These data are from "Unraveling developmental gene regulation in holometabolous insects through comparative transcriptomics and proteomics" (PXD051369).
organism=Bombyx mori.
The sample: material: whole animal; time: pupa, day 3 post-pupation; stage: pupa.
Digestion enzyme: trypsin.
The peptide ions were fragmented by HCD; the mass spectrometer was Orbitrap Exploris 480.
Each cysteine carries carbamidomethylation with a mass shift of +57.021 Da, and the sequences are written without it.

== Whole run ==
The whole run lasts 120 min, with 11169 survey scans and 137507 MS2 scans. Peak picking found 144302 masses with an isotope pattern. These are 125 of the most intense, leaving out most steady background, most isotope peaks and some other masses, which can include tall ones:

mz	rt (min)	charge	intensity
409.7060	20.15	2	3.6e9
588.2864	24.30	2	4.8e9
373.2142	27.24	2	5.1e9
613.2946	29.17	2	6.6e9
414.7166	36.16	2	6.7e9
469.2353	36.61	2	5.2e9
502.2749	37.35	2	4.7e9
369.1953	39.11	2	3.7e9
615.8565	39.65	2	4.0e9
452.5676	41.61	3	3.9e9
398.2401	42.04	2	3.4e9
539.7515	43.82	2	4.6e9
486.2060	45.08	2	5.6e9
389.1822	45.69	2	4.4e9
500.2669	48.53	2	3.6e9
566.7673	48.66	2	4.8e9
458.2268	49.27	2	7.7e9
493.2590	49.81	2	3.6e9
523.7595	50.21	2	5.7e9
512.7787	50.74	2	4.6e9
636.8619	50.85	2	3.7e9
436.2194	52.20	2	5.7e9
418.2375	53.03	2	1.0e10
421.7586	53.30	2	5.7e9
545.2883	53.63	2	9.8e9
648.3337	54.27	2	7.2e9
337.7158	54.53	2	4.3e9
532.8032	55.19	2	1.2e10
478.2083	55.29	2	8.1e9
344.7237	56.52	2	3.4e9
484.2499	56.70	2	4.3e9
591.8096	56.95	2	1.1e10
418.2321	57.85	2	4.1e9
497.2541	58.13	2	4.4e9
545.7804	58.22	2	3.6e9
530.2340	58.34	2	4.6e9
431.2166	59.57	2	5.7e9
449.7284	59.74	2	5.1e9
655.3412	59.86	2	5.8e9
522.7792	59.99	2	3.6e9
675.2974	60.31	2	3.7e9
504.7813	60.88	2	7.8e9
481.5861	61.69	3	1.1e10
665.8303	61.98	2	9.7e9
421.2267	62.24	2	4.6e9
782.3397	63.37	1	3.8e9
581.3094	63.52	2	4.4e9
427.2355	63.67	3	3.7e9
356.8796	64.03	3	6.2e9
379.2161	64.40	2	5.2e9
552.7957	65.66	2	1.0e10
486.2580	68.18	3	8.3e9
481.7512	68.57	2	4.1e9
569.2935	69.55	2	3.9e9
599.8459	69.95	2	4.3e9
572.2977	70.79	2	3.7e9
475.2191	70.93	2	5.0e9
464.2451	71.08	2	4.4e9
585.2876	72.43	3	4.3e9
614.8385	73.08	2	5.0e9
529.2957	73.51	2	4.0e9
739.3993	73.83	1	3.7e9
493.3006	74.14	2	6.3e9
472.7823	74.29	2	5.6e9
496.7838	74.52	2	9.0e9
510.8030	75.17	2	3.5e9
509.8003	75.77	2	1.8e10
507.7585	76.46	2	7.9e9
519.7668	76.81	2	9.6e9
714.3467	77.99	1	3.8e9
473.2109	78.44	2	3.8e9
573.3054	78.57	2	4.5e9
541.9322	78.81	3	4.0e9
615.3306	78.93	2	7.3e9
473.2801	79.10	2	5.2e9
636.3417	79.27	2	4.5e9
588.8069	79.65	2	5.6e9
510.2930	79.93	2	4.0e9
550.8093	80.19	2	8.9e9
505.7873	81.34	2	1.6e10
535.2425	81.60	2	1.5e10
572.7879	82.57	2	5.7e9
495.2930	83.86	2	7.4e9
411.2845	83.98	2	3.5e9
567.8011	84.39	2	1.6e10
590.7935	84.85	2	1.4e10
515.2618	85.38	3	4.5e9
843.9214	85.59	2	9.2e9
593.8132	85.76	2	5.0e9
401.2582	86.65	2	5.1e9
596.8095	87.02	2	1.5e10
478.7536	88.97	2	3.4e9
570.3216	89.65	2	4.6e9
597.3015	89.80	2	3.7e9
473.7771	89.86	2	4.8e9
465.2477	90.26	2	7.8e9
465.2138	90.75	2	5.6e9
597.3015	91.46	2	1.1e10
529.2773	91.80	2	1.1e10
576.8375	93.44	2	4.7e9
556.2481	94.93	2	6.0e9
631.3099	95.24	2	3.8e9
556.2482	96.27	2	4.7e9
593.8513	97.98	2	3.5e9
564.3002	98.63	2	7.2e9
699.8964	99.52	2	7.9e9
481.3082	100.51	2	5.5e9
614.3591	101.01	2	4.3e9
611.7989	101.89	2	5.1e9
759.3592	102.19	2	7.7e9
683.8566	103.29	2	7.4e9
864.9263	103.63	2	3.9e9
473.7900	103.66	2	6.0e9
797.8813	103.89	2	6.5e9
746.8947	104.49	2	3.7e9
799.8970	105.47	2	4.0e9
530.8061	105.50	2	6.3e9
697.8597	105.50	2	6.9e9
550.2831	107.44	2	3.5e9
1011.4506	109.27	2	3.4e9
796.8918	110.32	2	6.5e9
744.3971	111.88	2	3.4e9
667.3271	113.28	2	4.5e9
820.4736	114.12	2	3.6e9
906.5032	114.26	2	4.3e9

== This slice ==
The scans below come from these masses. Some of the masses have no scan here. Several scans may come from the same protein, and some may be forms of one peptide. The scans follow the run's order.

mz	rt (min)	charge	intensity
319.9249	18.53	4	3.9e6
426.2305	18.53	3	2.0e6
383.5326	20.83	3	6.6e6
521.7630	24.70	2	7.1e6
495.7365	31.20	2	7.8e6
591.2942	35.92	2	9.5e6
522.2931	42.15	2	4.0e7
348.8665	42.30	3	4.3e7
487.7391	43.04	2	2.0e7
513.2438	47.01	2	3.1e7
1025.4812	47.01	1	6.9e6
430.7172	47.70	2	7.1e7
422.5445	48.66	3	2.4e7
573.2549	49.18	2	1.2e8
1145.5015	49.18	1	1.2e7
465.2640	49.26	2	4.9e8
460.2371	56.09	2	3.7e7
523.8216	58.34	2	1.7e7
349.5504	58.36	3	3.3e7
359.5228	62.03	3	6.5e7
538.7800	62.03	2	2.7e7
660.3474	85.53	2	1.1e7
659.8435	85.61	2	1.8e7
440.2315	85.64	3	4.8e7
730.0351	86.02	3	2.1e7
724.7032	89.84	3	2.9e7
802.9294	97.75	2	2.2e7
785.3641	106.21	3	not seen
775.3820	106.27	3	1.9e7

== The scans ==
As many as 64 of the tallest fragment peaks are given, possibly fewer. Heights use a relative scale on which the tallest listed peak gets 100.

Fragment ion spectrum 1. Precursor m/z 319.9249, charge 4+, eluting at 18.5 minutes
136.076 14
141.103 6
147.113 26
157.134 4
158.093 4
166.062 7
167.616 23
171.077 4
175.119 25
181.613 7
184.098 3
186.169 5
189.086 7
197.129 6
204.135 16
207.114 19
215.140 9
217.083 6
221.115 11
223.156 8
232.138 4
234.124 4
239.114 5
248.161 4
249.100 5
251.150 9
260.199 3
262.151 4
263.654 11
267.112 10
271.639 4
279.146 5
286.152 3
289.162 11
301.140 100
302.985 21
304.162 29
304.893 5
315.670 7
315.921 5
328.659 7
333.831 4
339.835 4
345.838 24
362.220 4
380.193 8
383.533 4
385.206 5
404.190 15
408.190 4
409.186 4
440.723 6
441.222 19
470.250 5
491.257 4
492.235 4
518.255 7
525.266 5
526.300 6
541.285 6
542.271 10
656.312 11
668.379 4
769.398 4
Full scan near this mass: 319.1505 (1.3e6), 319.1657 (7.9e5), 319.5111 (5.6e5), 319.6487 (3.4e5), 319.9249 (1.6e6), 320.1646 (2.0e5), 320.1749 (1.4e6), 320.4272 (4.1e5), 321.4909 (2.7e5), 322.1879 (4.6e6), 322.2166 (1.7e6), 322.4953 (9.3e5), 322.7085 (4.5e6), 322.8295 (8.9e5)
Peptide call: KIHELNTHER, firm
Protein: Cysteine proteinase (A0A8R2C5E0)
What each peak is: 158.093 y1-NH3, 175.119 y1, 181.613 b3-NH3 2+, 221.115 y3 2+, 271.639 y4 2+, 286.152 y2-H2O, 304.162 y2, 315.670 p-NH3 4+, 315.921 p-NH3 4+ isotope, 328.659 y5 2+, 345.838 y8 3+, 362.220 b3-NH3, 380.193 int. IHE, 383.533 y9 3+, 385.206 y6 2+, 440.723 y7-H2O 2+, 441.222 y3, 518.255 y8 2+, 542.271 y4, 656.312 y5, 769.398 y6

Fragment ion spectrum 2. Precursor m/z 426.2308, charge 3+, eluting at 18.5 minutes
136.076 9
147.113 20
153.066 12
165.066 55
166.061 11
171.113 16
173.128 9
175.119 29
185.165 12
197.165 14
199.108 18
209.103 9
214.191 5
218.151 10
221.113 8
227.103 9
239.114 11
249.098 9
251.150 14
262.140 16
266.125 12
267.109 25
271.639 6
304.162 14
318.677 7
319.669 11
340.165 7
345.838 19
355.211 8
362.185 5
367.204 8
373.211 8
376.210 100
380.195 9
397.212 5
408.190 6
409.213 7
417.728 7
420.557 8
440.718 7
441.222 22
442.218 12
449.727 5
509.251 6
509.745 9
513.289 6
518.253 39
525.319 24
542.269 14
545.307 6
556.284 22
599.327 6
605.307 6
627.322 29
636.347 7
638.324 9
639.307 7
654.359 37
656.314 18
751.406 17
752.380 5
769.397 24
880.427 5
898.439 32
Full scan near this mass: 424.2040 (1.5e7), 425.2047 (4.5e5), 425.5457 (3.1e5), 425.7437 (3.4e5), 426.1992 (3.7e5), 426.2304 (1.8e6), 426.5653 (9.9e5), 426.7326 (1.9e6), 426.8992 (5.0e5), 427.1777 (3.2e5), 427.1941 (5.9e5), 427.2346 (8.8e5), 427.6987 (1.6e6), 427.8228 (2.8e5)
Same neutral mass as scan 1, at another charge and at about the same time. The peaks in common include that scan's y3, y3 2+, y4, y4 2+, y5, y6, y8 2+ and y8 3+.
Peptide call: KIHELNTHER, firm
Protein: Cysteine proteinase (A0A8R2C5E0)
What each peak is: 175.119 y1, 214.191 a2, 221.113 y3 2+, 271.639 y4 2+, 304.162 y2, 345.838 y8 3+, 362.185 int. IHE-H2O, 380.195 int. IHE, 420.557 p-NH3 3+, 440.718 y7-H2O 2+, 441.222 y3, 449.727 y7 2+, 509.251 y8-H2O 2+, 509.745 y8-NH3 2+, 518.253 y8 2+, 542.269 y4, 656.314 y5, 769.397 y6, 880.427 y7-H2O, 898.439 y7

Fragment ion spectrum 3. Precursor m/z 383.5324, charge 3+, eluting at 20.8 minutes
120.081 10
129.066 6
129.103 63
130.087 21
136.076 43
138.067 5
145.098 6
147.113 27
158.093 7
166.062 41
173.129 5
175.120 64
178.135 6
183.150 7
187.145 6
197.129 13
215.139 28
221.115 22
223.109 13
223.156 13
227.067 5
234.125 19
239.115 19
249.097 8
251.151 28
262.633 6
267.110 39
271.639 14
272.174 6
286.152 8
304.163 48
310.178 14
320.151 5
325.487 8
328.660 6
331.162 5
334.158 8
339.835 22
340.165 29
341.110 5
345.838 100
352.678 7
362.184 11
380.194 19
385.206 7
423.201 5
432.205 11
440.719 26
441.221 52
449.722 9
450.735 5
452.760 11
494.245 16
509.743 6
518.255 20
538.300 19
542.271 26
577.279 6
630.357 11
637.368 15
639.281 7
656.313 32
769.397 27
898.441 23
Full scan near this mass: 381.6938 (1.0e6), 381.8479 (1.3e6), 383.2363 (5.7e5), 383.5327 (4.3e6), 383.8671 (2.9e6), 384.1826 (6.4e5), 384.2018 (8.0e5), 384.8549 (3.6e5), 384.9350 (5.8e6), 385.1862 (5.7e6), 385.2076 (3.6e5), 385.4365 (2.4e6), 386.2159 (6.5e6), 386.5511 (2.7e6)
Compared with scan 1, this peptide measures about 128.10 Da lighter. The peaks in common include scan 1's y4, y4 2+, y5, y5 2+, y6, y6 2+, y8 2+ and y8 3+.
Peptide call: IHELNTHER, firm
Protein: Cysteine proteinase (A0A8R2C5E0)
What each peak is: 158.093 y1-NH3, 175.120 y1, 221.115 y3 2+, 223.156 a2, 239.115 int. TH, 249.097 int. HE-H2O, 251.151 b2, 262.633 y4-H2O 2+, 267.110 int. HE, 271.639 y4 2+, 286.152 y2-H2O, 304.163 y2, 320.151 y5-NH3 2+, 328.660 y5 2+, 345.838 y8 3+, 362.184 b3-H2O, 380.194 b3, 385.206 y6 2+, 440.719 y7-H2O 2+, 441.221 y3, 449.722 y7 2+, 509.743 y8-NH3 2+, 518.255 y8 2+, 542.271 y4, 639.281 y5-NH3, 656.313 y5, 769.397 y6, 898.441 y7

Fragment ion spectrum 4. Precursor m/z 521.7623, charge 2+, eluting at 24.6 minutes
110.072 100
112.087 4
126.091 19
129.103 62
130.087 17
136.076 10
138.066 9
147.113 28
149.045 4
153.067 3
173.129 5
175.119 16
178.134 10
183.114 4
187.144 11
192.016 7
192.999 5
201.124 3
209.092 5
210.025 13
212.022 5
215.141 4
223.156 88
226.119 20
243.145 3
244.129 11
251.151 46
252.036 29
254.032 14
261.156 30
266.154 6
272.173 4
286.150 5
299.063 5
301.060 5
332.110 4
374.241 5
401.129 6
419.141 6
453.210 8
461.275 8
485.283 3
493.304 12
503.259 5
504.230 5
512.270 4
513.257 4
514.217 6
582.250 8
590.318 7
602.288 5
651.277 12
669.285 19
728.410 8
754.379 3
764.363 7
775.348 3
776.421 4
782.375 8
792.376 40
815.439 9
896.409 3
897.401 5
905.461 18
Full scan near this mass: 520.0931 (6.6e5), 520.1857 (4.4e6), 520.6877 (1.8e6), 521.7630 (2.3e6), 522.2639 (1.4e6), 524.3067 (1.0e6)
Peptide call: HISDESLNK, firm
Protein: Cysteine proteinase (A0A8R2C5E0)
What each peak is: 110.072 immonium H, 129.103 y1-H2O, 130.087 y1-NH3, 147.113 y1, 173.129 int. IS-CO, 183.114 int. IS-H2O, 201.124 int. IS, 223.156 a2, 243.145 y2-H2O, 244.129 y2-NH3, 251.151 b2, 261.156 y2, 332.110 int. SDE, 374.241 y3, 419.141 int. SDES, 453.210 b4, 461.275 y4, 582.250 b5, 590.318 y5, 651.277 b6-H2O, 669.285 b6, 754.379 a7, 764.363 b7-H2O, 775.348 y7-NH3, 782.375 b7, 792.376 y7, 896.409 b8, 905.461 y8

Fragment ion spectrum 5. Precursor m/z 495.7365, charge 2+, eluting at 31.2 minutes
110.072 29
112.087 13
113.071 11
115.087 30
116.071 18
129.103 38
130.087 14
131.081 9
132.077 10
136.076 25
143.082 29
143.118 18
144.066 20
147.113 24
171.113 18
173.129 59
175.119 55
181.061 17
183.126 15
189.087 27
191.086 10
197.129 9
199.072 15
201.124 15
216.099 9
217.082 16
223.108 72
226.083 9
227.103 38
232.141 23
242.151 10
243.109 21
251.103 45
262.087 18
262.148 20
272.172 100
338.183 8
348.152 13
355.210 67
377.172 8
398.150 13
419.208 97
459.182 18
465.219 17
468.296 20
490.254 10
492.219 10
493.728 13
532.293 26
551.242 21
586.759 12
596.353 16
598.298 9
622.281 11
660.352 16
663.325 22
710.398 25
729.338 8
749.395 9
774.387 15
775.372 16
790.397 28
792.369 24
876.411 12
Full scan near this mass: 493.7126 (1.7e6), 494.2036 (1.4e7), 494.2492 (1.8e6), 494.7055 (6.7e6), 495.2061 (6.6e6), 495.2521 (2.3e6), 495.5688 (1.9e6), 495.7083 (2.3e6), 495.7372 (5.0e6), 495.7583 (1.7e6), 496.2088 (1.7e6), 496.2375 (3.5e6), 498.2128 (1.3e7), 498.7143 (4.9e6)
Peptide call: DTNQIPM(+15.99)R, firm
Protein: Cysteine proteinase (A0A8R2C5E0)
What each peak is: 112.087 immonium R-NH3, 175.119 y1, 189.087 a2, 199.072 b2-H2O, 217.082 b2, 355.210 y3-CH4SO, 419.208 y3, 459.182 b4, 468.296 y4-CH4SO, 532.293 y4, 596.353 y5-CH4SO, 660.352 y5, 710.398 y6-CH4SO, 774.387 y6

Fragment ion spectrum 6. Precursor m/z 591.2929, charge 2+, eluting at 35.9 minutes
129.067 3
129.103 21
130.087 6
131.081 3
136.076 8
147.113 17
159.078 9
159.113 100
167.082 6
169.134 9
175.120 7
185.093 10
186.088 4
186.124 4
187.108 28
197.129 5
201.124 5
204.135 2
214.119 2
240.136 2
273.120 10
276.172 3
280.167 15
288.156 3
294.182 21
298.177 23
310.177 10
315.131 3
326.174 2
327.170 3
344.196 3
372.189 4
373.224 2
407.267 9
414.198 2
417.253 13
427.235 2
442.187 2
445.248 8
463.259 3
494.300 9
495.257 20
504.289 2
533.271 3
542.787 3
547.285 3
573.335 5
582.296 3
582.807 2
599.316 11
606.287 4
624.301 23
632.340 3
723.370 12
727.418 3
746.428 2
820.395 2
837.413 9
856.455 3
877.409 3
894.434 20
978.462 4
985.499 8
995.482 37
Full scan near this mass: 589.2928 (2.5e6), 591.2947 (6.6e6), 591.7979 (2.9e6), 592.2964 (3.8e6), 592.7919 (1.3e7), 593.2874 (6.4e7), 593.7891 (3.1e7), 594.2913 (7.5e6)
Peptide call: SVTGNVEGQYK, firm
Protein: Cysteine proteinase (A0A8R2C5E0)
What each peak is: 129.103 y1-H2O, 130.087 y1-NH3, 131.081 int. TG-CO, 136.076 immonium Y, 147.113 y1, 159.078 int. TG, 159.113 a2, 186.088 int. GQ, 186.124 int. NV-CO, 187.108 b2, 201.124 int. VT, 214.119 int. NV, 273.120 int. TGN, 288.156 b3, 310.177 y2, 315.131 int. EGQ, 327.170 b4-H2O, 372.189 int. VTGN, 414.198 int. VEGQ, 495.257 y4, 606.287 y5-H2O, 624.301 y5, 723.370 y6, 837.413 y7, 877.409 y8-NH3, 894.434 y8, 978.462 y9-NH3, 995.482 y9

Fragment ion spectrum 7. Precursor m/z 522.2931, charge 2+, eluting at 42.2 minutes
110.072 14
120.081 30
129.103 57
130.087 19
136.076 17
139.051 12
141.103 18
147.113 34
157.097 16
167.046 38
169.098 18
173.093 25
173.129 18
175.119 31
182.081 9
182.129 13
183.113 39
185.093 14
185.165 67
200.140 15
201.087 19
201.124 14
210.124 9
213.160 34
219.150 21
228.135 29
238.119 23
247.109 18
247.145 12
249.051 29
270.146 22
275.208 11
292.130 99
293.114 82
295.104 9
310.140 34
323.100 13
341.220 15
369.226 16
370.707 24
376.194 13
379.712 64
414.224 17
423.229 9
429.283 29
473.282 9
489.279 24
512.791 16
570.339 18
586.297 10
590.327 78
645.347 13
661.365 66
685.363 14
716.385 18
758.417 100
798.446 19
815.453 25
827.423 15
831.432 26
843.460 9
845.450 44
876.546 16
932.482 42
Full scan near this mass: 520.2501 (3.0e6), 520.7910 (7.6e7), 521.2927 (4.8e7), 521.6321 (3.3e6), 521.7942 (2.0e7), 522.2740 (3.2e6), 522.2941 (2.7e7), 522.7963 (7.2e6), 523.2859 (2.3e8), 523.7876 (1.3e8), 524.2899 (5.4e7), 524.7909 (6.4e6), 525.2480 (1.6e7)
Peptide call: QVVAGIHYR via the M+1 peak, tentative
Protein: Cysteine proteinase (A0A8R2C5E0), if the peptide is right
What each peak is: 110.072 immonium H, 136.076 immonium Y, 175.119 y1, 200.140 a2, 210.124 b2-H2O, 228.135 b2, 512.791 p-H2O 2+, 645.347 y5, 716.385 y6, 815.453 y7

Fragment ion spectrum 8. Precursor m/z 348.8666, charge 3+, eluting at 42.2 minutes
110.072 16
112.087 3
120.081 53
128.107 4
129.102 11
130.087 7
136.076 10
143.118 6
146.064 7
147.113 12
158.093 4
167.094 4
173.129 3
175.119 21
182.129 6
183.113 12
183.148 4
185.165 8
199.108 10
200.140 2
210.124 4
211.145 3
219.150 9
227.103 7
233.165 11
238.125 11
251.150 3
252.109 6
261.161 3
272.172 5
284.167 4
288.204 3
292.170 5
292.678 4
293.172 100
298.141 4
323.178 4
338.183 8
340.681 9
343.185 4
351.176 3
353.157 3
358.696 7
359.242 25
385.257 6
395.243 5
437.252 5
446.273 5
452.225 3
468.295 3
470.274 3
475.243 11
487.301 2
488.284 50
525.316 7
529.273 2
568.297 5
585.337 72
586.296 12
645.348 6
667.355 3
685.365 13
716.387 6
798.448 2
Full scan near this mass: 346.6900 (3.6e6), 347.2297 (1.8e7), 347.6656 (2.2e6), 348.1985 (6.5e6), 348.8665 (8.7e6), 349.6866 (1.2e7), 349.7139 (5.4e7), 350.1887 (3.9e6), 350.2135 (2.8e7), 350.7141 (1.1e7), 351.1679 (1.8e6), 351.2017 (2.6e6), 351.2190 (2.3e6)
Peptide call: QVVAGIHYR via the M+2 peak, firm
Protein: Cysteine proteinase (A0A8R2C5E0)
What each peak is: 110.072 immonium H, 112.087 immonium R-NH3, 136.076 immonium Y, 158.093 y1-NH3, 175.119 y1, 200.140 a2, 210.124 b2-H2O, 238.125 y3 2+, 323.178 y5 2+, 338.183 y2, 358.696 y6 2+, 437.252 b5-H2O, 475.243 y3, 645.348 y5, 716.387 y6

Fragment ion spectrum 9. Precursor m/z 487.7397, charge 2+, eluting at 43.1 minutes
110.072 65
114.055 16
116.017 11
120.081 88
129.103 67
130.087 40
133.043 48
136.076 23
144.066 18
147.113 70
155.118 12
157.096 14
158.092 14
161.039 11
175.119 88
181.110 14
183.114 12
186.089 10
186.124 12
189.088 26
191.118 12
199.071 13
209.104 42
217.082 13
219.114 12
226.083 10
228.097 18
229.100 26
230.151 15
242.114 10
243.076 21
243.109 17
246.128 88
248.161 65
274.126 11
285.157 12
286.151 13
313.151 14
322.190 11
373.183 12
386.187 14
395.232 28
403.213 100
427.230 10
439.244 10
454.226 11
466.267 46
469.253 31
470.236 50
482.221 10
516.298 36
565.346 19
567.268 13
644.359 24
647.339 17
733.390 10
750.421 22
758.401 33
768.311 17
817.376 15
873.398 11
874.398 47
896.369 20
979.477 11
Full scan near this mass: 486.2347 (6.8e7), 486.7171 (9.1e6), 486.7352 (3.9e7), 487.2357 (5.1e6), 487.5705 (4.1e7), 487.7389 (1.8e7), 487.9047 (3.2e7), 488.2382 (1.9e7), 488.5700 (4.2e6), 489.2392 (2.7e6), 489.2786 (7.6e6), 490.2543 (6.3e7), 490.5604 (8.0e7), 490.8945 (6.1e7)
Relative to scan 5, the neutral mass is about 15.99 Da lighter. Shared peaks include scan 5's b2 and y1. Moved by the same mass: scan 5's y3 to 403.213, y4 to 516.298, y5 to 644.359, y6 to 758.401.
Peptide call: DTNQIPMR, firm
Protein: Cysteine proteinase (A0A8R2C5E0)
What each peak is: 158.092 y1-NH3, 175.119 y1, 189.088 a2, 199.071 b2-H2O, 217.082 b2, 386.187 y3-NH3, 403.213 y3, 516.298 y4, 644.359 y5, 758.401 y6

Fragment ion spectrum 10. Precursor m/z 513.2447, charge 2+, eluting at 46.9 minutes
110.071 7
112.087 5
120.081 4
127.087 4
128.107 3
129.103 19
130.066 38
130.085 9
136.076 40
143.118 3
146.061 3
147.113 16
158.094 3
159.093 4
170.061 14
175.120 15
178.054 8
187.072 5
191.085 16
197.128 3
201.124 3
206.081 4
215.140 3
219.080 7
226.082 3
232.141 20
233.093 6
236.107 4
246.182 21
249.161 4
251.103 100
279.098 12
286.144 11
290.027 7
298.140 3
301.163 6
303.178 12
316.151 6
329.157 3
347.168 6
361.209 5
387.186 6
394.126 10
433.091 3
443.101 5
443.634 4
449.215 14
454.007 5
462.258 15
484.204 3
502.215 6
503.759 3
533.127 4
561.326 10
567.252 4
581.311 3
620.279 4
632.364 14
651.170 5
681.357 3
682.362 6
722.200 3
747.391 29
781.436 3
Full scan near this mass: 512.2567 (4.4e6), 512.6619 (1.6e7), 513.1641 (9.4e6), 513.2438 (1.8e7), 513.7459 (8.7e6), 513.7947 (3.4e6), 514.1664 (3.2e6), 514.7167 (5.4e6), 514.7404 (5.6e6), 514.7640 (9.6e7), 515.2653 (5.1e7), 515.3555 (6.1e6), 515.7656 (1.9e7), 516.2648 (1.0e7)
Peptide call: DYDAVTDVK, firm
Protein: Cysteine proteinase (A0A8R2C5E0)
What each peak is: 129.103 y1-H2O, 130.085 y1-NH3, 136.076 immonium Y, 147.113 y1, 187.072 int. DA, 201.124 int. VT, 246.182 y2, 251.103 a2, 279.098 b2, 298.140 int. VTD-H2O, 316.151 int. VTD, 361.209 y3, 387.186 int. DAVT, 394.126 b3, 462.258 y4, 561.326 y5, 632.364 y6, 747.391 y7

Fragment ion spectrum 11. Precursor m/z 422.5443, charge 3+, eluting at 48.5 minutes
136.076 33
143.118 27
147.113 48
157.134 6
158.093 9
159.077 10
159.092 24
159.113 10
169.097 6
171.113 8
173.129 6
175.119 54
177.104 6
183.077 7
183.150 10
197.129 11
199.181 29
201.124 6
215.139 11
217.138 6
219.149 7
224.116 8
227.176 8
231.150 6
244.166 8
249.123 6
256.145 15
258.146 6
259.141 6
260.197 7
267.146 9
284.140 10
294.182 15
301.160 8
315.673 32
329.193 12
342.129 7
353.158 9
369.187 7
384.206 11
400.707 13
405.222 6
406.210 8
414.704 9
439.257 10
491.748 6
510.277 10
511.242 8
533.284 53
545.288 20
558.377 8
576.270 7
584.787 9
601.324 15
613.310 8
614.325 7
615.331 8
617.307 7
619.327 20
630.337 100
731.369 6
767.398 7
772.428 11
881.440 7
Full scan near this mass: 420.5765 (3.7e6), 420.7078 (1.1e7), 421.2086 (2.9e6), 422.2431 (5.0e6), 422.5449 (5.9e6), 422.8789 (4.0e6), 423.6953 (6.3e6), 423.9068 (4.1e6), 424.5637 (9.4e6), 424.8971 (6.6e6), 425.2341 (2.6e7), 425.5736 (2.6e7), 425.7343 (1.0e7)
Peptide call: PWTNHPPNFR, firm
Protein: Cysteine proteinase (A0A8R2C5E0)
What each peak is: 158.093 y1-NH3, 159.092 immonium W, 175.119 y1, 256.145 a2, 267.146 y4 2+, 284.140 b2, 315.673 y5 2+, 353.158 int. TNH, 384.206 y6 2+, 491.748 y8 2+, 533.284 y4, 576.270 y9-NH3 2+, 584.787 y9 2+, 613.310 y5-NH3, 630.337 y5, 767.398 y6, 881.440 y7

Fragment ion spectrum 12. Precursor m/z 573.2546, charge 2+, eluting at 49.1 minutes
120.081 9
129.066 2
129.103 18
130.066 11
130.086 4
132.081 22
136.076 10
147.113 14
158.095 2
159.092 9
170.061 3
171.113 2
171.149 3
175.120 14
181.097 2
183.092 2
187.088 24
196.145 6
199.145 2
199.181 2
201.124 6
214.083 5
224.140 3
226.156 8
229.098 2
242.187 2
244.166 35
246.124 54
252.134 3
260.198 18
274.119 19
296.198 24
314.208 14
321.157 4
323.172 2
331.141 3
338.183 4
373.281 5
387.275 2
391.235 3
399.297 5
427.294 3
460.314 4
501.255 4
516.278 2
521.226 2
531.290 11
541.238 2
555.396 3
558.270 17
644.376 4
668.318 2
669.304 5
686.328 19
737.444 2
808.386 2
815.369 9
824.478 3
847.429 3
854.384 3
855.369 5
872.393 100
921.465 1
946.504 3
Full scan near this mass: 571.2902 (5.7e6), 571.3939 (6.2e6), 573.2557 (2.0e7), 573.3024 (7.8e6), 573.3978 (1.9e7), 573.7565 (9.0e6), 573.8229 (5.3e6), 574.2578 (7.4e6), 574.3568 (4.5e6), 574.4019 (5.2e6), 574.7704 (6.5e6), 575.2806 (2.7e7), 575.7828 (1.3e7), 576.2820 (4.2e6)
Peptide call: SWGEQGYYR, firm
Protein: Cysteine proteinase (A0A8R2C5E0)
What each peak is: 136.076 immonium Y, 158.095 y1-NH3, 159.092 immonium W, 175.120 y1, 246.124 a2, 274.119 b2, 321.157 y2-NH3, 331.141 b3, 338.183 y2, 521.226 y8-NH3 2+, 541.238 y4-NH3, 558.270 y4, 669.304 y5-NH3, 686.328 y5, 815.369 y6, 854.384 y7-H2O, 855.369 y7-NH3, 872.393 y7

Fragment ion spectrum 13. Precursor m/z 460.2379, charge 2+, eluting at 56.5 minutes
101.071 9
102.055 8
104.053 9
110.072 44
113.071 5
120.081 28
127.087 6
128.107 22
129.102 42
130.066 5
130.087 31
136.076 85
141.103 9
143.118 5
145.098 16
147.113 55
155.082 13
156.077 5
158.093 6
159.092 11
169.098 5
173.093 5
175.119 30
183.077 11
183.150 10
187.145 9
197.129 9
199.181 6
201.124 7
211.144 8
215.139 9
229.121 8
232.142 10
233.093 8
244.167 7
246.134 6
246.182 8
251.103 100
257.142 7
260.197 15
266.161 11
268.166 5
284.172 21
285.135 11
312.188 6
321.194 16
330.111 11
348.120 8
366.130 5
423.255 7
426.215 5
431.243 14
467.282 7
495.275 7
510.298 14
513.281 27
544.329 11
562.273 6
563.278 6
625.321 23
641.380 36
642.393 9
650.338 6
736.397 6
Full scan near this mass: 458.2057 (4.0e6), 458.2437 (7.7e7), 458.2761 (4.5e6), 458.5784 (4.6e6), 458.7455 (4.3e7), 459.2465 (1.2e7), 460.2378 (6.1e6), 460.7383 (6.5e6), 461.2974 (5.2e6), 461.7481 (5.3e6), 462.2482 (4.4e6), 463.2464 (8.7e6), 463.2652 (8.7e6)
Peptide call: DYPLFHK, good
Protein: Cysteine proteinase (A0A8R2C5E0)
What each peak is: 110.072 immonium H, 120.081 immonium F, 129.102 y1-H2O, 130.087 y1-NH3, 136.076 immonium Y, 147.113 y1, 183.150 int. PL-CO, 211.144 int. PL, 251.103 a2, 257.142 int. FH-CO, 266.161 y2-H2O, 284.172 y2, 285.135 int. FH, 321.194 y5 2+, 431.243 y3, 495.275 int. PLFH, 544.329 y4, 641.380 y5

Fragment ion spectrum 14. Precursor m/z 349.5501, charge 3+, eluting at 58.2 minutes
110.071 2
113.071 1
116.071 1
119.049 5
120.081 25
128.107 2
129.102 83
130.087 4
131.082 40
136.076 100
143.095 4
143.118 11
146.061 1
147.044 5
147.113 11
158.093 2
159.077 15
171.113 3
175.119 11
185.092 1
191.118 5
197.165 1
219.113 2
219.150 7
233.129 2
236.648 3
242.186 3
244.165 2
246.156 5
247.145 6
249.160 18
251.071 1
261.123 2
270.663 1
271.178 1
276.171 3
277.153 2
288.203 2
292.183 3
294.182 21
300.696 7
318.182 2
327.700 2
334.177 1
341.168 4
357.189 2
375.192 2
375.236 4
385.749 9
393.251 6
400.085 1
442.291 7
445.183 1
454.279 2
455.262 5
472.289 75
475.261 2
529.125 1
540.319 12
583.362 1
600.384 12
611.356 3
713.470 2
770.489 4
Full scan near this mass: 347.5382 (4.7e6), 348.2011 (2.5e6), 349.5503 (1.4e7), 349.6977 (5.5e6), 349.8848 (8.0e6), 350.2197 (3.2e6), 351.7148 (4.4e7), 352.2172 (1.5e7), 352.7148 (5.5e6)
Peptide call: YLGLKPSLR, firm
Protein: Cysteine proteinase (A0A8R2C5E0)
What each peak is: 136.076 immonium Y, 143.118 int. LG-CO, 158.093 y1-NH3, 171.113 int. LG, 175.119 y1, 185.092 int. PS, 236.648 y4 2+, 242.186 int. LK, 249.160 a2, 271.178 y2-NH3, 277.153 b2, 288.203 y2, 292.183 y5-NH3 2+, 300.696 y5 2+, 327.700 b6-H2O 2+, 334.177 b3, 375.236 y3, 385.749 y7 2+, 442.291 y8 2+, 454.279 y4-H2O, 455.262 y4-NH3, 472.289 y4, 583.362 y5-NH3, 600.384 y5, 713.470 y6, 770.489 y7

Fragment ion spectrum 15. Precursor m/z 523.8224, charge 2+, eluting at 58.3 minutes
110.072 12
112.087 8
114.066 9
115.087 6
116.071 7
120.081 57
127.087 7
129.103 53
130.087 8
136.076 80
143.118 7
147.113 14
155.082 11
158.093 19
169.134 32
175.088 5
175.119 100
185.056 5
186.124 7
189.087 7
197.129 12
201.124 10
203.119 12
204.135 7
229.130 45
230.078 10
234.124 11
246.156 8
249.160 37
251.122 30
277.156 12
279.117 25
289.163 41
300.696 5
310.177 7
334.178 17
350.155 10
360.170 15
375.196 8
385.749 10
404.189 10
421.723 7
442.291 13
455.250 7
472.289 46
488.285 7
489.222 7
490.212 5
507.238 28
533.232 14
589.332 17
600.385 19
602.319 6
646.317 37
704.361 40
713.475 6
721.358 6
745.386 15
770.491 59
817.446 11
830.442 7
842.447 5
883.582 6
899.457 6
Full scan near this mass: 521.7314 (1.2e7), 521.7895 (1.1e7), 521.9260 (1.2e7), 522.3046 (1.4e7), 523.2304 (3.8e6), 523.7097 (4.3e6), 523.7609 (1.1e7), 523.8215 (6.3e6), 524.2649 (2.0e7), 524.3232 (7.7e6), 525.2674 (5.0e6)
Same neutral mass as scan 14, in a different charge state and at about the same time. Recurring here: scan 14's y1, y4, y5, y5 2+, y6, y7, y7 2+ and y8 2+.
Peptide call: YLGLKPSLR, firm
Protein: Cysteine proteinase (A0A8R2C5E0)
What each peak is: 112.087 immonium R-NH3, 136.076 immonium Y, 158.093 y1-NH3, 175.119 y1, 249.160 a2, 277.156 b2, 300.696 y5 2+, 334.178 b3, 385.749 y7 2+, 442.291 y8 2+, 472.289 y4, 600.385 y5, 713.475 y6, 770.491 y7, 883.582 y8

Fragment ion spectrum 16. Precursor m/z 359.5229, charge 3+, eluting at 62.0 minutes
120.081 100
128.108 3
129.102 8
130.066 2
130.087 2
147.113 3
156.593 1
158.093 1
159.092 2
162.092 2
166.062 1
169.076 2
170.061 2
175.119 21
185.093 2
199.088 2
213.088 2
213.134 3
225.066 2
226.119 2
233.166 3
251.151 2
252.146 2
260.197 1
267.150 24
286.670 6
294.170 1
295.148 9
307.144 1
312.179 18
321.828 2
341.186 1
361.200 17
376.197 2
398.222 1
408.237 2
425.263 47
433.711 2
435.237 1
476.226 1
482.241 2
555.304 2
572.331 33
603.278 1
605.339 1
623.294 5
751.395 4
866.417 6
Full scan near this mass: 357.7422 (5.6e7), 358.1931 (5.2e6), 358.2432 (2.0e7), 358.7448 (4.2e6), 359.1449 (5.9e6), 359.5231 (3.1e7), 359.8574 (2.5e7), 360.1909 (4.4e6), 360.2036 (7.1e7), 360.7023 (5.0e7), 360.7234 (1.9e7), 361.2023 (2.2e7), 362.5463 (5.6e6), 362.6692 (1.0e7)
Peptide call: IPDKFDWR, firm
Protein: Cysteine proteinase (A0A8R2C5E0)
What each peak is: 120.081 immonium F, 158.093 y1-NH3, 159.092 immonium W, 175.119 y1, 185.093 int. PD-CO, 213.088 int. PD, 321.828 y7 3+, 361.200 y2, 376.197 y5 2+, 433.711 y6 2+, 476.226 y3, 482.241 y7 2+, 603.278 int. PDKFD, 623.294 y4, 751.395 y5, 866.417 y6

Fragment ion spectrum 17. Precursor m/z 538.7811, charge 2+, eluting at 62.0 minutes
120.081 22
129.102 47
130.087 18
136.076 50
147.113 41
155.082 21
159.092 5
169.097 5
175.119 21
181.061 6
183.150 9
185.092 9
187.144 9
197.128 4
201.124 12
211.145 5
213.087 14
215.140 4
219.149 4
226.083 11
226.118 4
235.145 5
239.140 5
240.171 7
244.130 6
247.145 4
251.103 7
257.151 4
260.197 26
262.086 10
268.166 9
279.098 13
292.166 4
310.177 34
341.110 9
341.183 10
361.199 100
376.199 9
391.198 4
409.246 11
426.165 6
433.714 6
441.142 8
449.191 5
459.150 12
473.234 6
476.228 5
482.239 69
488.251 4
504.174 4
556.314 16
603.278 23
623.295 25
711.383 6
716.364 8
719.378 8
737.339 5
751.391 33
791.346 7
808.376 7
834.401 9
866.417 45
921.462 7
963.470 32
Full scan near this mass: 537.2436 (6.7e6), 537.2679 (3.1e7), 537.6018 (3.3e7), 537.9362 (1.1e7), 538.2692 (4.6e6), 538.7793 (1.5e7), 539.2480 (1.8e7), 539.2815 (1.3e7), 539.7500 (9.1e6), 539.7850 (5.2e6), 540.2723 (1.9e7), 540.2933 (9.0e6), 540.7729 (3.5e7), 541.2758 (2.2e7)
Same neutral mass as scan 16, at another charge and at about the same time. Recurring here: scan 16's y2, y3, y4, y5, y5 2+, y6, y6 2+ and y7 2+.
Peptide call: IPDKFDWR, firm
Protein: Cysteine proteinase (A0A8R2C5E0)
What each peak is: 120.081 immonium F, 159.092 immonium W, 175.119 y1, 183.150 a2, 185.092 int. PD-CO, 211.145 b2, 213.087 int. PD, 244.130 int. DK, 292.166 b5-H2O 2+, 341.183 int. PDK, 361.199 y2, 376.199 y5 2+, 391.198 int. DKF, 433.714 y6 2+, 473.234 y7-H2O 2+, 476.228 y3, 482.239 y7 2+, 488.251 int. PDKF, 603.278 int. PDKFD, 623.295 y4, 716.364 b6, 751.391 y5, 866.417 y6, 963.470 y7

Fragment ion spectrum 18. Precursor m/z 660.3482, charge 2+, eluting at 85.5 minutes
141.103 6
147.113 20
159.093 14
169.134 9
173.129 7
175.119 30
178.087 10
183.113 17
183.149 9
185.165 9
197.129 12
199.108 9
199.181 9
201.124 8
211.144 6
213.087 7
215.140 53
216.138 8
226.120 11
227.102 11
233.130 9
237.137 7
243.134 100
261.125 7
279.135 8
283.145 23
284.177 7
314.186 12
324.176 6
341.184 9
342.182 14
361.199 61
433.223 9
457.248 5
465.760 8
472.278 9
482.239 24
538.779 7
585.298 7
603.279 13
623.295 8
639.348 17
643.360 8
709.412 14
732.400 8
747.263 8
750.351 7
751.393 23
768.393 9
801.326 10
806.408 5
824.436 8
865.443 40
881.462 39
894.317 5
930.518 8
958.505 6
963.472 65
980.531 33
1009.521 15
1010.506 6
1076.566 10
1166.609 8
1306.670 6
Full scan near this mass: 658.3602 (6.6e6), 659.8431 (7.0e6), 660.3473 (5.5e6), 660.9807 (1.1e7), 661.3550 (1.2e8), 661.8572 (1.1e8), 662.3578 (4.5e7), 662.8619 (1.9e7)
Peptide call: IEIPDKFDWR via the M+1 peak, firm
Protein: Cysteine proteinase (A0A8R2C5E0)
What each peak is: 159.093 immonium W, 175.119 y1, 183.149 int. IP-CO, 211.144 int. IP, 213.087 int. PD, 215.140 a2, 243.134 b2, 341.184 int. PDK, 361.199 y2, 482.239 y7 2+, 538.779 y8 2+, 603.279 int. PDKFD, 623.295 y4, 751.393 y5, 963.472 y7

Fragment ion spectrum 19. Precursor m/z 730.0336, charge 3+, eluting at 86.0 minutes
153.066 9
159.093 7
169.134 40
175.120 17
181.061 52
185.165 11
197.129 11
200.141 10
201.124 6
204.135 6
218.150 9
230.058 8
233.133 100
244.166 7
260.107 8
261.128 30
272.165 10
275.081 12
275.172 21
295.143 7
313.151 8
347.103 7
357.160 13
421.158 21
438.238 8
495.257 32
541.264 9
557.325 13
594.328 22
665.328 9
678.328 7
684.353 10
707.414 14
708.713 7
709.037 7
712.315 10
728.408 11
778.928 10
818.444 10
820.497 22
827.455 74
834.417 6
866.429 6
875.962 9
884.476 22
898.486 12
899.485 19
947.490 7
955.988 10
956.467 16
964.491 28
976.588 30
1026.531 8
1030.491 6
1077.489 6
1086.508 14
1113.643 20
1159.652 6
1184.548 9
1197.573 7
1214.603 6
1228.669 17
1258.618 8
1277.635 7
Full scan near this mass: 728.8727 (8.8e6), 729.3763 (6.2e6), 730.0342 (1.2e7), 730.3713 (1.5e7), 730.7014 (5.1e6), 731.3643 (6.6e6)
Peptide call: M(+15.99)LCNPTNLDHGVLIVGYGAK, firm
Protein: Cysteine proteinase (A0A8R2C5E0)
What each peak is: 197.129 b2-CH4SO, 200.141 y2-H2O, 201.124 y2-NH3, 218.150 y2, 233.133 a2, 261.128 b2, 275.081 int. CN, 275.172 y3, 295.143 int. NPT-H2O, 313.151 int. NPT, 357.160 b3-CH4SO, 421.158 b3, 438.238 y4, 495.257 y5, 541.264 int. PTNLD, 557.325 y11 2+, 594.328 y6, 678.328 int. PTNLDH, 707.414 y7, 728.408 y14 2+, 778.928 y15 2+, 818.444 y16-H2O 2+, 820.497 y8, 827.455 y16 2+, 875.962 y17-NH3 2+, 884.476 y17 2+, 955.988 y18-NH3 2+, 964.491 y18 2+, 976.588 y10, 1113.643 y11, 1228.669 y12

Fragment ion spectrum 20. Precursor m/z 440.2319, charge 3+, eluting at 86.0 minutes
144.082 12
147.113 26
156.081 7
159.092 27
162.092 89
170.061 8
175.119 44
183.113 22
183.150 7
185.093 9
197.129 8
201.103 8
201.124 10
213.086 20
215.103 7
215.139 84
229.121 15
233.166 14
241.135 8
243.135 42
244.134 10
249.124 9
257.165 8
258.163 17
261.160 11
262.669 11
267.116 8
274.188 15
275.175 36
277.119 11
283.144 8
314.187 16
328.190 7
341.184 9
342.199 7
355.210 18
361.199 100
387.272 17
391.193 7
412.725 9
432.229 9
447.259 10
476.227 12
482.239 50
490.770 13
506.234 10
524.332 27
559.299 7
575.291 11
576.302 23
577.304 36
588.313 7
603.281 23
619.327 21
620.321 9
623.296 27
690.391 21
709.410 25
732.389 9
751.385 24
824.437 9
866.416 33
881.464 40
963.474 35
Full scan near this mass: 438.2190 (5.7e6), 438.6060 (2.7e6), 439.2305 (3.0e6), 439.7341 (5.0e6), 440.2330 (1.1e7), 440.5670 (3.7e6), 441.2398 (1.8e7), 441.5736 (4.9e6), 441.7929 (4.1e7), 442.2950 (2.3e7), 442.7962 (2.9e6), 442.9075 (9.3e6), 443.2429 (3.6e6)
Relative to scan 17, this peptide measures about 242.13 Da heavier. The peaks in common include scan 17's y1, y2, y3, y4, y5, y6, y7 and y7 2+.
Peptide call: IEIPDKFDWR, firm
Protein: Cysteine proteinase (A0A8R2C5E0)
What each peak is: 159.092 immonium W, 175.119 y1, 215.139 a2, 243.135 b2, 341.184 int. PDK, 361.199 y2, 476.227 y3, 482.239 y7 2+, 603.281 int. PDKFD, 623.296 y4, 751.385 y5, 866.416 y6, 963.474 y7

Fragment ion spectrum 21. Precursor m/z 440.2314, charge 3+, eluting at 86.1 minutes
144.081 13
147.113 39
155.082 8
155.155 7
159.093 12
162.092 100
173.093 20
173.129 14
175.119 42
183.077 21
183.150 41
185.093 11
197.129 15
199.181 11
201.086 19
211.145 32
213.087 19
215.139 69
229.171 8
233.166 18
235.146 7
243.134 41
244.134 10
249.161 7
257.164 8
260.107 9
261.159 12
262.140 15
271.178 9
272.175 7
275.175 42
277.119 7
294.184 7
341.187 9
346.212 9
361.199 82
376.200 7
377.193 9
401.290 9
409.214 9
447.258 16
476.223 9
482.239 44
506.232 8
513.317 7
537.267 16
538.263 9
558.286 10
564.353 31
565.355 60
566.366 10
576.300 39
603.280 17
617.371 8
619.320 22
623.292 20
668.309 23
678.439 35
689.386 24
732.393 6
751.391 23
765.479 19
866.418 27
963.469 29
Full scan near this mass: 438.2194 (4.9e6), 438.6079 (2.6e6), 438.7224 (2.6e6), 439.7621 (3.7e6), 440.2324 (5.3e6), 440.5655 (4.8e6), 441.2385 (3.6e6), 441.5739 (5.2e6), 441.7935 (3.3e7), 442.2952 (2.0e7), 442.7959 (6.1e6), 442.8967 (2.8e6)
Same precursor as scan 20 and at about the same time. Shared peaks include that scan's y1, y2, y3, y4, y5, y6, y7 and y7 2+.
Peptide call: IEIPDKFDWR, firm
Protein: Cysteine proteinase (A0A8R2C5E0)
What each peak is: 159.093 immonium W, 175.119 y1, 215.139 a2, 243.134 b2, 361.199 y2, 376.200 y5 2+, 476.223 y3, 482.239 y7 2+, 603.280 int. PDKFD, 623.292 y4, 751.391 y5, 866.418 y6, 963.469 y7

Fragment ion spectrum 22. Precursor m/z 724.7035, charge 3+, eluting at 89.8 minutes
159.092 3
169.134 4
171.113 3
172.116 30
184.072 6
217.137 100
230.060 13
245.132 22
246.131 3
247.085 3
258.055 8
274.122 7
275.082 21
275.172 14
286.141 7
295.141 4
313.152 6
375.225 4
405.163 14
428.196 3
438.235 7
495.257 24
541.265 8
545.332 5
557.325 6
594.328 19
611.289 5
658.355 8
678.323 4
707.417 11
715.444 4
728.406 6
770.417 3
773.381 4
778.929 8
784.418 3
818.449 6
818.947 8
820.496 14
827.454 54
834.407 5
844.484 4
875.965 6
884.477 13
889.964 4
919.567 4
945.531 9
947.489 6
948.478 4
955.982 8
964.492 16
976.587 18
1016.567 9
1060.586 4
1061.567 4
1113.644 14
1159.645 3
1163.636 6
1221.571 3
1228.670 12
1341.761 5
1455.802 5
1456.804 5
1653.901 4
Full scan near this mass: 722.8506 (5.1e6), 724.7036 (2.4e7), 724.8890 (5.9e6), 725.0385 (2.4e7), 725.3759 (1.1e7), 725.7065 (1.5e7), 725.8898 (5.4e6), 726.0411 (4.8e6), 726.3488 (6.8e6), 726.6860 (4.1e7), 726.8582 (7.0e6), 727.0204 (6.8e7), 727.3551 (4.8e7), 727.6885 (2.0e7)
Relative to scan 19, the neutral mass is about 15.99 Da lighter. Shared peaks include scan 19's y11, y11 2+, y12, y14 2+, y15 2+, y16 2+, y17 2+ and y18 2+. Shifted by that mass: scan 19's b2 to 245.132, b3 to 405.163.
Peptide call: MLCNPTNLDHGVLIVGYGAK, firm
Protein: Cysteine proteinase (A0A8R2C5E0)
What each peak is: 217.137 a2, 245.132 b2, 247.085 int. CN-CO, 274.122 int. LC, 275.082 int. CN, 275.172 y3, 295.141 int. NPT-H2O, 313.152 int. NPT, 405.163 b3, 438.235 y4, 495.257 y5, 541.265 int. PTNLD, 557.325 y11 2+, 594.328 y6, 678.323 int. PTNLDH, 707.417 y7, 728.406 y14 2+, 770.417 y15-NH3 2+, 778.929 y15 2+, 818.449 y16-H2O 2+, 818.947 y16-NH3 2+, 820.496 y8, 827.454 y16 2+, 875.965 y17-NH3 2+, 884.477 y17 2+, 919.567 y9, 955.982 y18-NH3 2+, 964.492 y18 2+, 976.587 y10, 1113.644 y11, 1228.670 y12, 1341.761 y13, 1455.802 y14, 1456.804 y14 isotope, 1653.901 y16
Looks chimeric with: ADVFATEAVGIVEK, 2+, precursor 724.89. Ions: 286.141 b3, 375.225 y3, 545.332 y5, 844.484 y8, 945.531 y9, 1016.567 y10, 1163.636 y11

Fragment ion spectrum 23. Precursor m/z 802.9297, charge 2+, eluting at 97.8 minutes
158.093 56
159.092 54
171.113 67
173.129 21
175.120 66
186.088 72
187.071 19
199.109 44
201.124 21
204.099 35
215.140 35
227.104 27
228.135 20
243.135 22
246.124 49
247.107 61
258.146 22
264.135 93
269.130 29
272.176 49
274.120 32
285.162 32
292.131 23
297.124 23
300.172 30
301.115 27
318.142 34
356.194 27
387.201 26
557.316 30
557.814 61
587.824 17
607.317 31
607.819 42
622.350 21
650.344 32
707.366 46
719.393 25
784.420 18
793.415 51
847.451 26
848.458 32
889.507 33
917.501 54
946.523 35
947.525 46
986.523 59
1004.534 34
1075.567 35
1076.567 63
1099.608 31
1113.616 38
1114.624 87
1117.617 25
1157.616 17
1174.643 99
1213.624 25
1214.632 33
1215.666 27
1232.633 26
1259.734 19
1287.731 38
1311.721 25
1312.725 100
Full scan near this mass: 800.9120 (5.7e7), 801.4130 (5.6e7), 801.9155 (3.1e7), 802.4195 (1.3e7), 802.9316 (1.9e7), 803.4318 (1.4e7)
Peptide call: WLVNHGPISIGINAN, firm
Protein: Cysteine proteinase (A0A8R2C5E0)
What each peak is: 159.092 immonium W, 186.088 y2-H2O, 187.071 y2-NH3, 204.099 y2, 258.146 int. SIG, 272.176 a2, 300.172 b2, 301.115 y3-NH3, 318.142 y3, 356.194 int. GINA, 587.824 b11 2+, 622.350 a5, 650.344 b5, 707.366 b6, 784.420 y8-NH3, 889.507 a8, 917.501 b8, 986.523 b9-H2O, 1004.534 b9, 1075.567 y11-NH3, 1099.608 b10-H2O, 1117.617 b10, 1157.616 b11-NH3, 1174.643 b11, 1259.734 a12, 1287.731 b12

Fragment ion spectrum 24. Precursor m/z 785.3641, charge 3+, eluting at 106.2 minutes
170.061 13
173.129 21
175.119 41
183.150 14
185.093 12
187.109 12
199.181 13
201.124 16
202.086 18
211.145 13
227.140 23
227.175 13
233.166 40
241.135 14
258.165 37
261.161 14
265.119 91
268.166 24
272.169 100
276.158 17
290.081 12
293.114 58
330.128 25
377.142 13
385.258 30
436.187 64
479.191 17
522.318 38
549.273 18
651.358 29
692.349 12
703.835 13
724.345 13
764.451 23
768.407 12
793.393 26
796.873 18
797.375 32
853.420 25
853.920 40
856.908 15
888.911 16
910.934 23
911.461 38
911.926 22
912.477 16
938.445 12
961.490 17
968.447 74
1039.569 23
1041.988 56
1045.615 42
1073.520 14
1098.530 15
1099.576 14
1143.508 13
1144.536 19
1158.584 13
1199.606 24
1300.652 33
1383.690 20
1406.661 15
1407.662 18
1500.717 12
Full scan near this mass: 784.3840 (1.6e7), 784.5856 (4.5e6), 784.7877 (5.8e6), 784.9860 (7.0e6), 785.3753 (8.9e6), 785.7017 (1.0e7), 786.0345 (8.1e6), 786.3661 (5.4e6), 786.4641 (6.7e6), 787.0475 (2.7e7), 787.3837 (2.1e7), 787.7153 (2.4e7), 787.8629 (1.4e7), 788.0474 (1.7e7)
Peptide call: YEWVDDVM(+15.99)TCQFLEHLPR, good
Protein: Cysteine proteinase (A0A8R2C5E0)
What each peak is: 175.119 y1, 265.119 a2, 272.169 y2, 293.114 b2, 330.128 int. VDD, 385.258 y3, 479.191 b3, 522.318 y4, 651.358 y5, 692.349 y11-CH4SO 2+, 724.345 y11 2+, 764.451 y6, 856.908 y14-CH4SO 2+, 888.911 y14 2+, 938.445 y15 2+, 1039.569 y8, 1199.606 y9, 1300.652 y10, 1383.690 y11-CH4SO
Looks chimeric with: SALFNDLWCERPAPFICEK, 3+, precursor 785.04. Ions: 276.158 y2, 436.187 y3, 549.273 y4, 793.393 y6, 961.490 y8, 1406.661 y11

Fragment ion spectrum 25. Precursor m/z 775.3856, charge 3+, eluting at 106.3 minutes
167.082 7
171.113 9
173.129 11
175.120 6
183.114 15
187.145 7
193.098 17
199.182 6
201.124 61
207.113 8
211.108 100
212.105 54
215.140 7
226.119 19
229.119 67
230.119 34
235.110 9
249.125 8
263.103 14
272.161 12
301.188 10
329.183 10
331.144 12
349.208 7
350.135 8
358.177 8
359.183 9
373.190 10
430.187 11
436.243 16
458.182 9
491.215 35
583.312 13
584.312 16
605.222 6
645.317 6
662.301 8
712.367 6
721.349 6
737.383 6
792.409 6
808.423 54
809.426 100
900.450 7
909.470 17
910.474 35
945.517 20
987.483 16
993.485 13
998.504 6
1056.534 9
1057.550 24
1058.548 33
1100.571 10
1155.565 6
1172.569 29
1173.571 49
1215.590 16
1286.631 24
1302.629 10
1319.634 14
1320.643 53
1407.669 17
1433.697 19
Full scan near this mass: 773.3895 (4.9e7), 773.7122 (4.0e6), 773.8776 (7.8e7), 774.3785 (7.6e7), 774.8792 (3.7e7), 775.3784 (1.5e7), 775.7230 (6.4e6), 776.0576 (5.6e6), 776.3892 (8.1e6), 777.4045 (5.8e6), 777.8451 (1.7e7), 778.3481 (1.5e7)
Peptide call: GTAVYGITQFADLSYEEFGKK, good
Protein: Cysteine proteinase (A0A8R2C5E0)
What each peak is: 212.105 b3-H2O, 301.188 a4, 329.183 b4, 737.383 y6, 900.450 y7, 987.483 y8, 998.504 y17 2+, 1100.571 y9, 1215.590 y10, 1286.631 y11, 1320.643 b13-NH3, 1407.669 b14-NH3, 1433.697 y12

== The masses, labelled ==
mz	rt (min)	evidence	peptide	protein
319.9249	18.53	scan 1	KIHELNTHER	Cysteine proteinase (A0A8R2C5E0)
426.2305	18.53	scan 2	KIHELNTHER	Cysteine proteinase (A0A8R2C5E0)
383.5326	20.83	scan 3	IHELNTHER	Cysteine proteinase (A0A8R2C5E0)
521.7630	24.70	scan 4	HISDESLNK	Cysteine proteinase (A0A8R2C5E0)
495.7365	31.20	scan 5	DTNQIPM(+15.99)R	Cysteine proteinase (A0A8R2C5E0)
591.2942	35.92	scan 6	SVTGNVEGQYK	Cysteine proteinase (A0A8R2C5E0)
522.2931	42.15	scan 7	QVVAGIHYR via the M+1 peak (uncertain)	Cysteine proteinase (A0A8R2C5E0), if the peptide is right
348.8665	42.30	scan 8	QVVAGIHYR via the M+2 peak	Cysteine proteinase (A0A8R2C5E0)
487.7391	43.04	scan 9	DTNQIPMR	Cysteine proteinase (A0A8R2C5E0)
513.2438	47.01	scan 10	DYDAVTDVK	Cysteine proteinase (A0A8R2C5E0)
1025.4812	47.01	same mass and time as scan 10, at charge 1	DYDAVTDVK	Cysteine proteinase (A0A8R2C5E0)
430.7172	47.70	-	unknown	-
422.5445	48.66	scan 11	PWTNHPPNFR	Cysteine proteinase (A0A8R2C5E0)
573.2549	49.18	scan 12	SWGEQGYYR	Cysteine proteinase (A0A8R2C5E0)
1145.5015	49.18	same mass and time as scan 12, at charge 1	SWGEQGYYR	Cysteine proteinase (A0A8R2C5E0)
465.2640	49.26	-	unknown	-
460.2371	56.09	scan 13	DYPLFHK	Cysteine proteinase (A0A8R2C5E0)
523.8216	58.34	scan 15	YLGLKPSLR	Cysteine proteinase (A0A8R2C5E0)
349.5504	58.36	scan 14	YLGLKPSLR	Cysteine proteinase (A0A8R2C5E0)
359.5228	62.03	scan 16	IPDKFDWR	Cysteine proteinase (A0A8R2C5E0)
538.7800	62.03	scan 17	IPDKFDWR	Cysteine proteinase (A0A8R2C5E0)
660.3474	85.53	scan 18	IEIPDKFDWR via the M+1 peak	Cysteine proteinase (A0A8R2C5E0)
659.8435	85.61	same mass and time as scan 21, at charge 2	IEIPDKFDWR	Cysteine proteinase (A0A8R2C5E0)
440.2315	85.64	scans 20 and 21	IEIPDKFDWR	Cysteine proteinase (A0A8R2C5E0)
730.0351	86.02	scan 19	M(+15.99)LCNPTNLDHGVLIVGYGAK	Cysteine proteinase (A0A8R2C5E0)
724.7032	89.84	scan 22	MLCNPTNLDHGVLIVGYGAK	Cysteine proteinase (A0A8R2C5E0)
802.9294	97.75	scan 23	WLVNHGPISIGINAN	Cysteine proteinase (A0A8R2C5E0)
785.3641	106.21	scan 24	YEWVDDVM(+15.99)TCQFLEHLPR	Cysteine proteinase (A0A8R2C5E0)
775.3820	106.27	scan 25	GTAVYGITQFADLSYEEFGKK	Cysteine proteinase (A0A8R2C5E0)

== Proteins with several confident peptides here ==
- Scans 1, 2, 3, 4, 5, 6, 8, 9, 10, 11, 12, 13, 14, 15, 16, 17, 18, 19, 20, 21, 22, 23, 24 and 25: 17 peptides of Cysteine proteinase (A0A8R2C5E0). These scans cover residues 1524-1541, 1615-1623, 1644-1652, 1662-1671, 1725-1772, 1779-1797, 1809-1819, 1903-1917, 1932-1958 and 1972-1980 of its 1999 residues. Scan 7 may belong here too.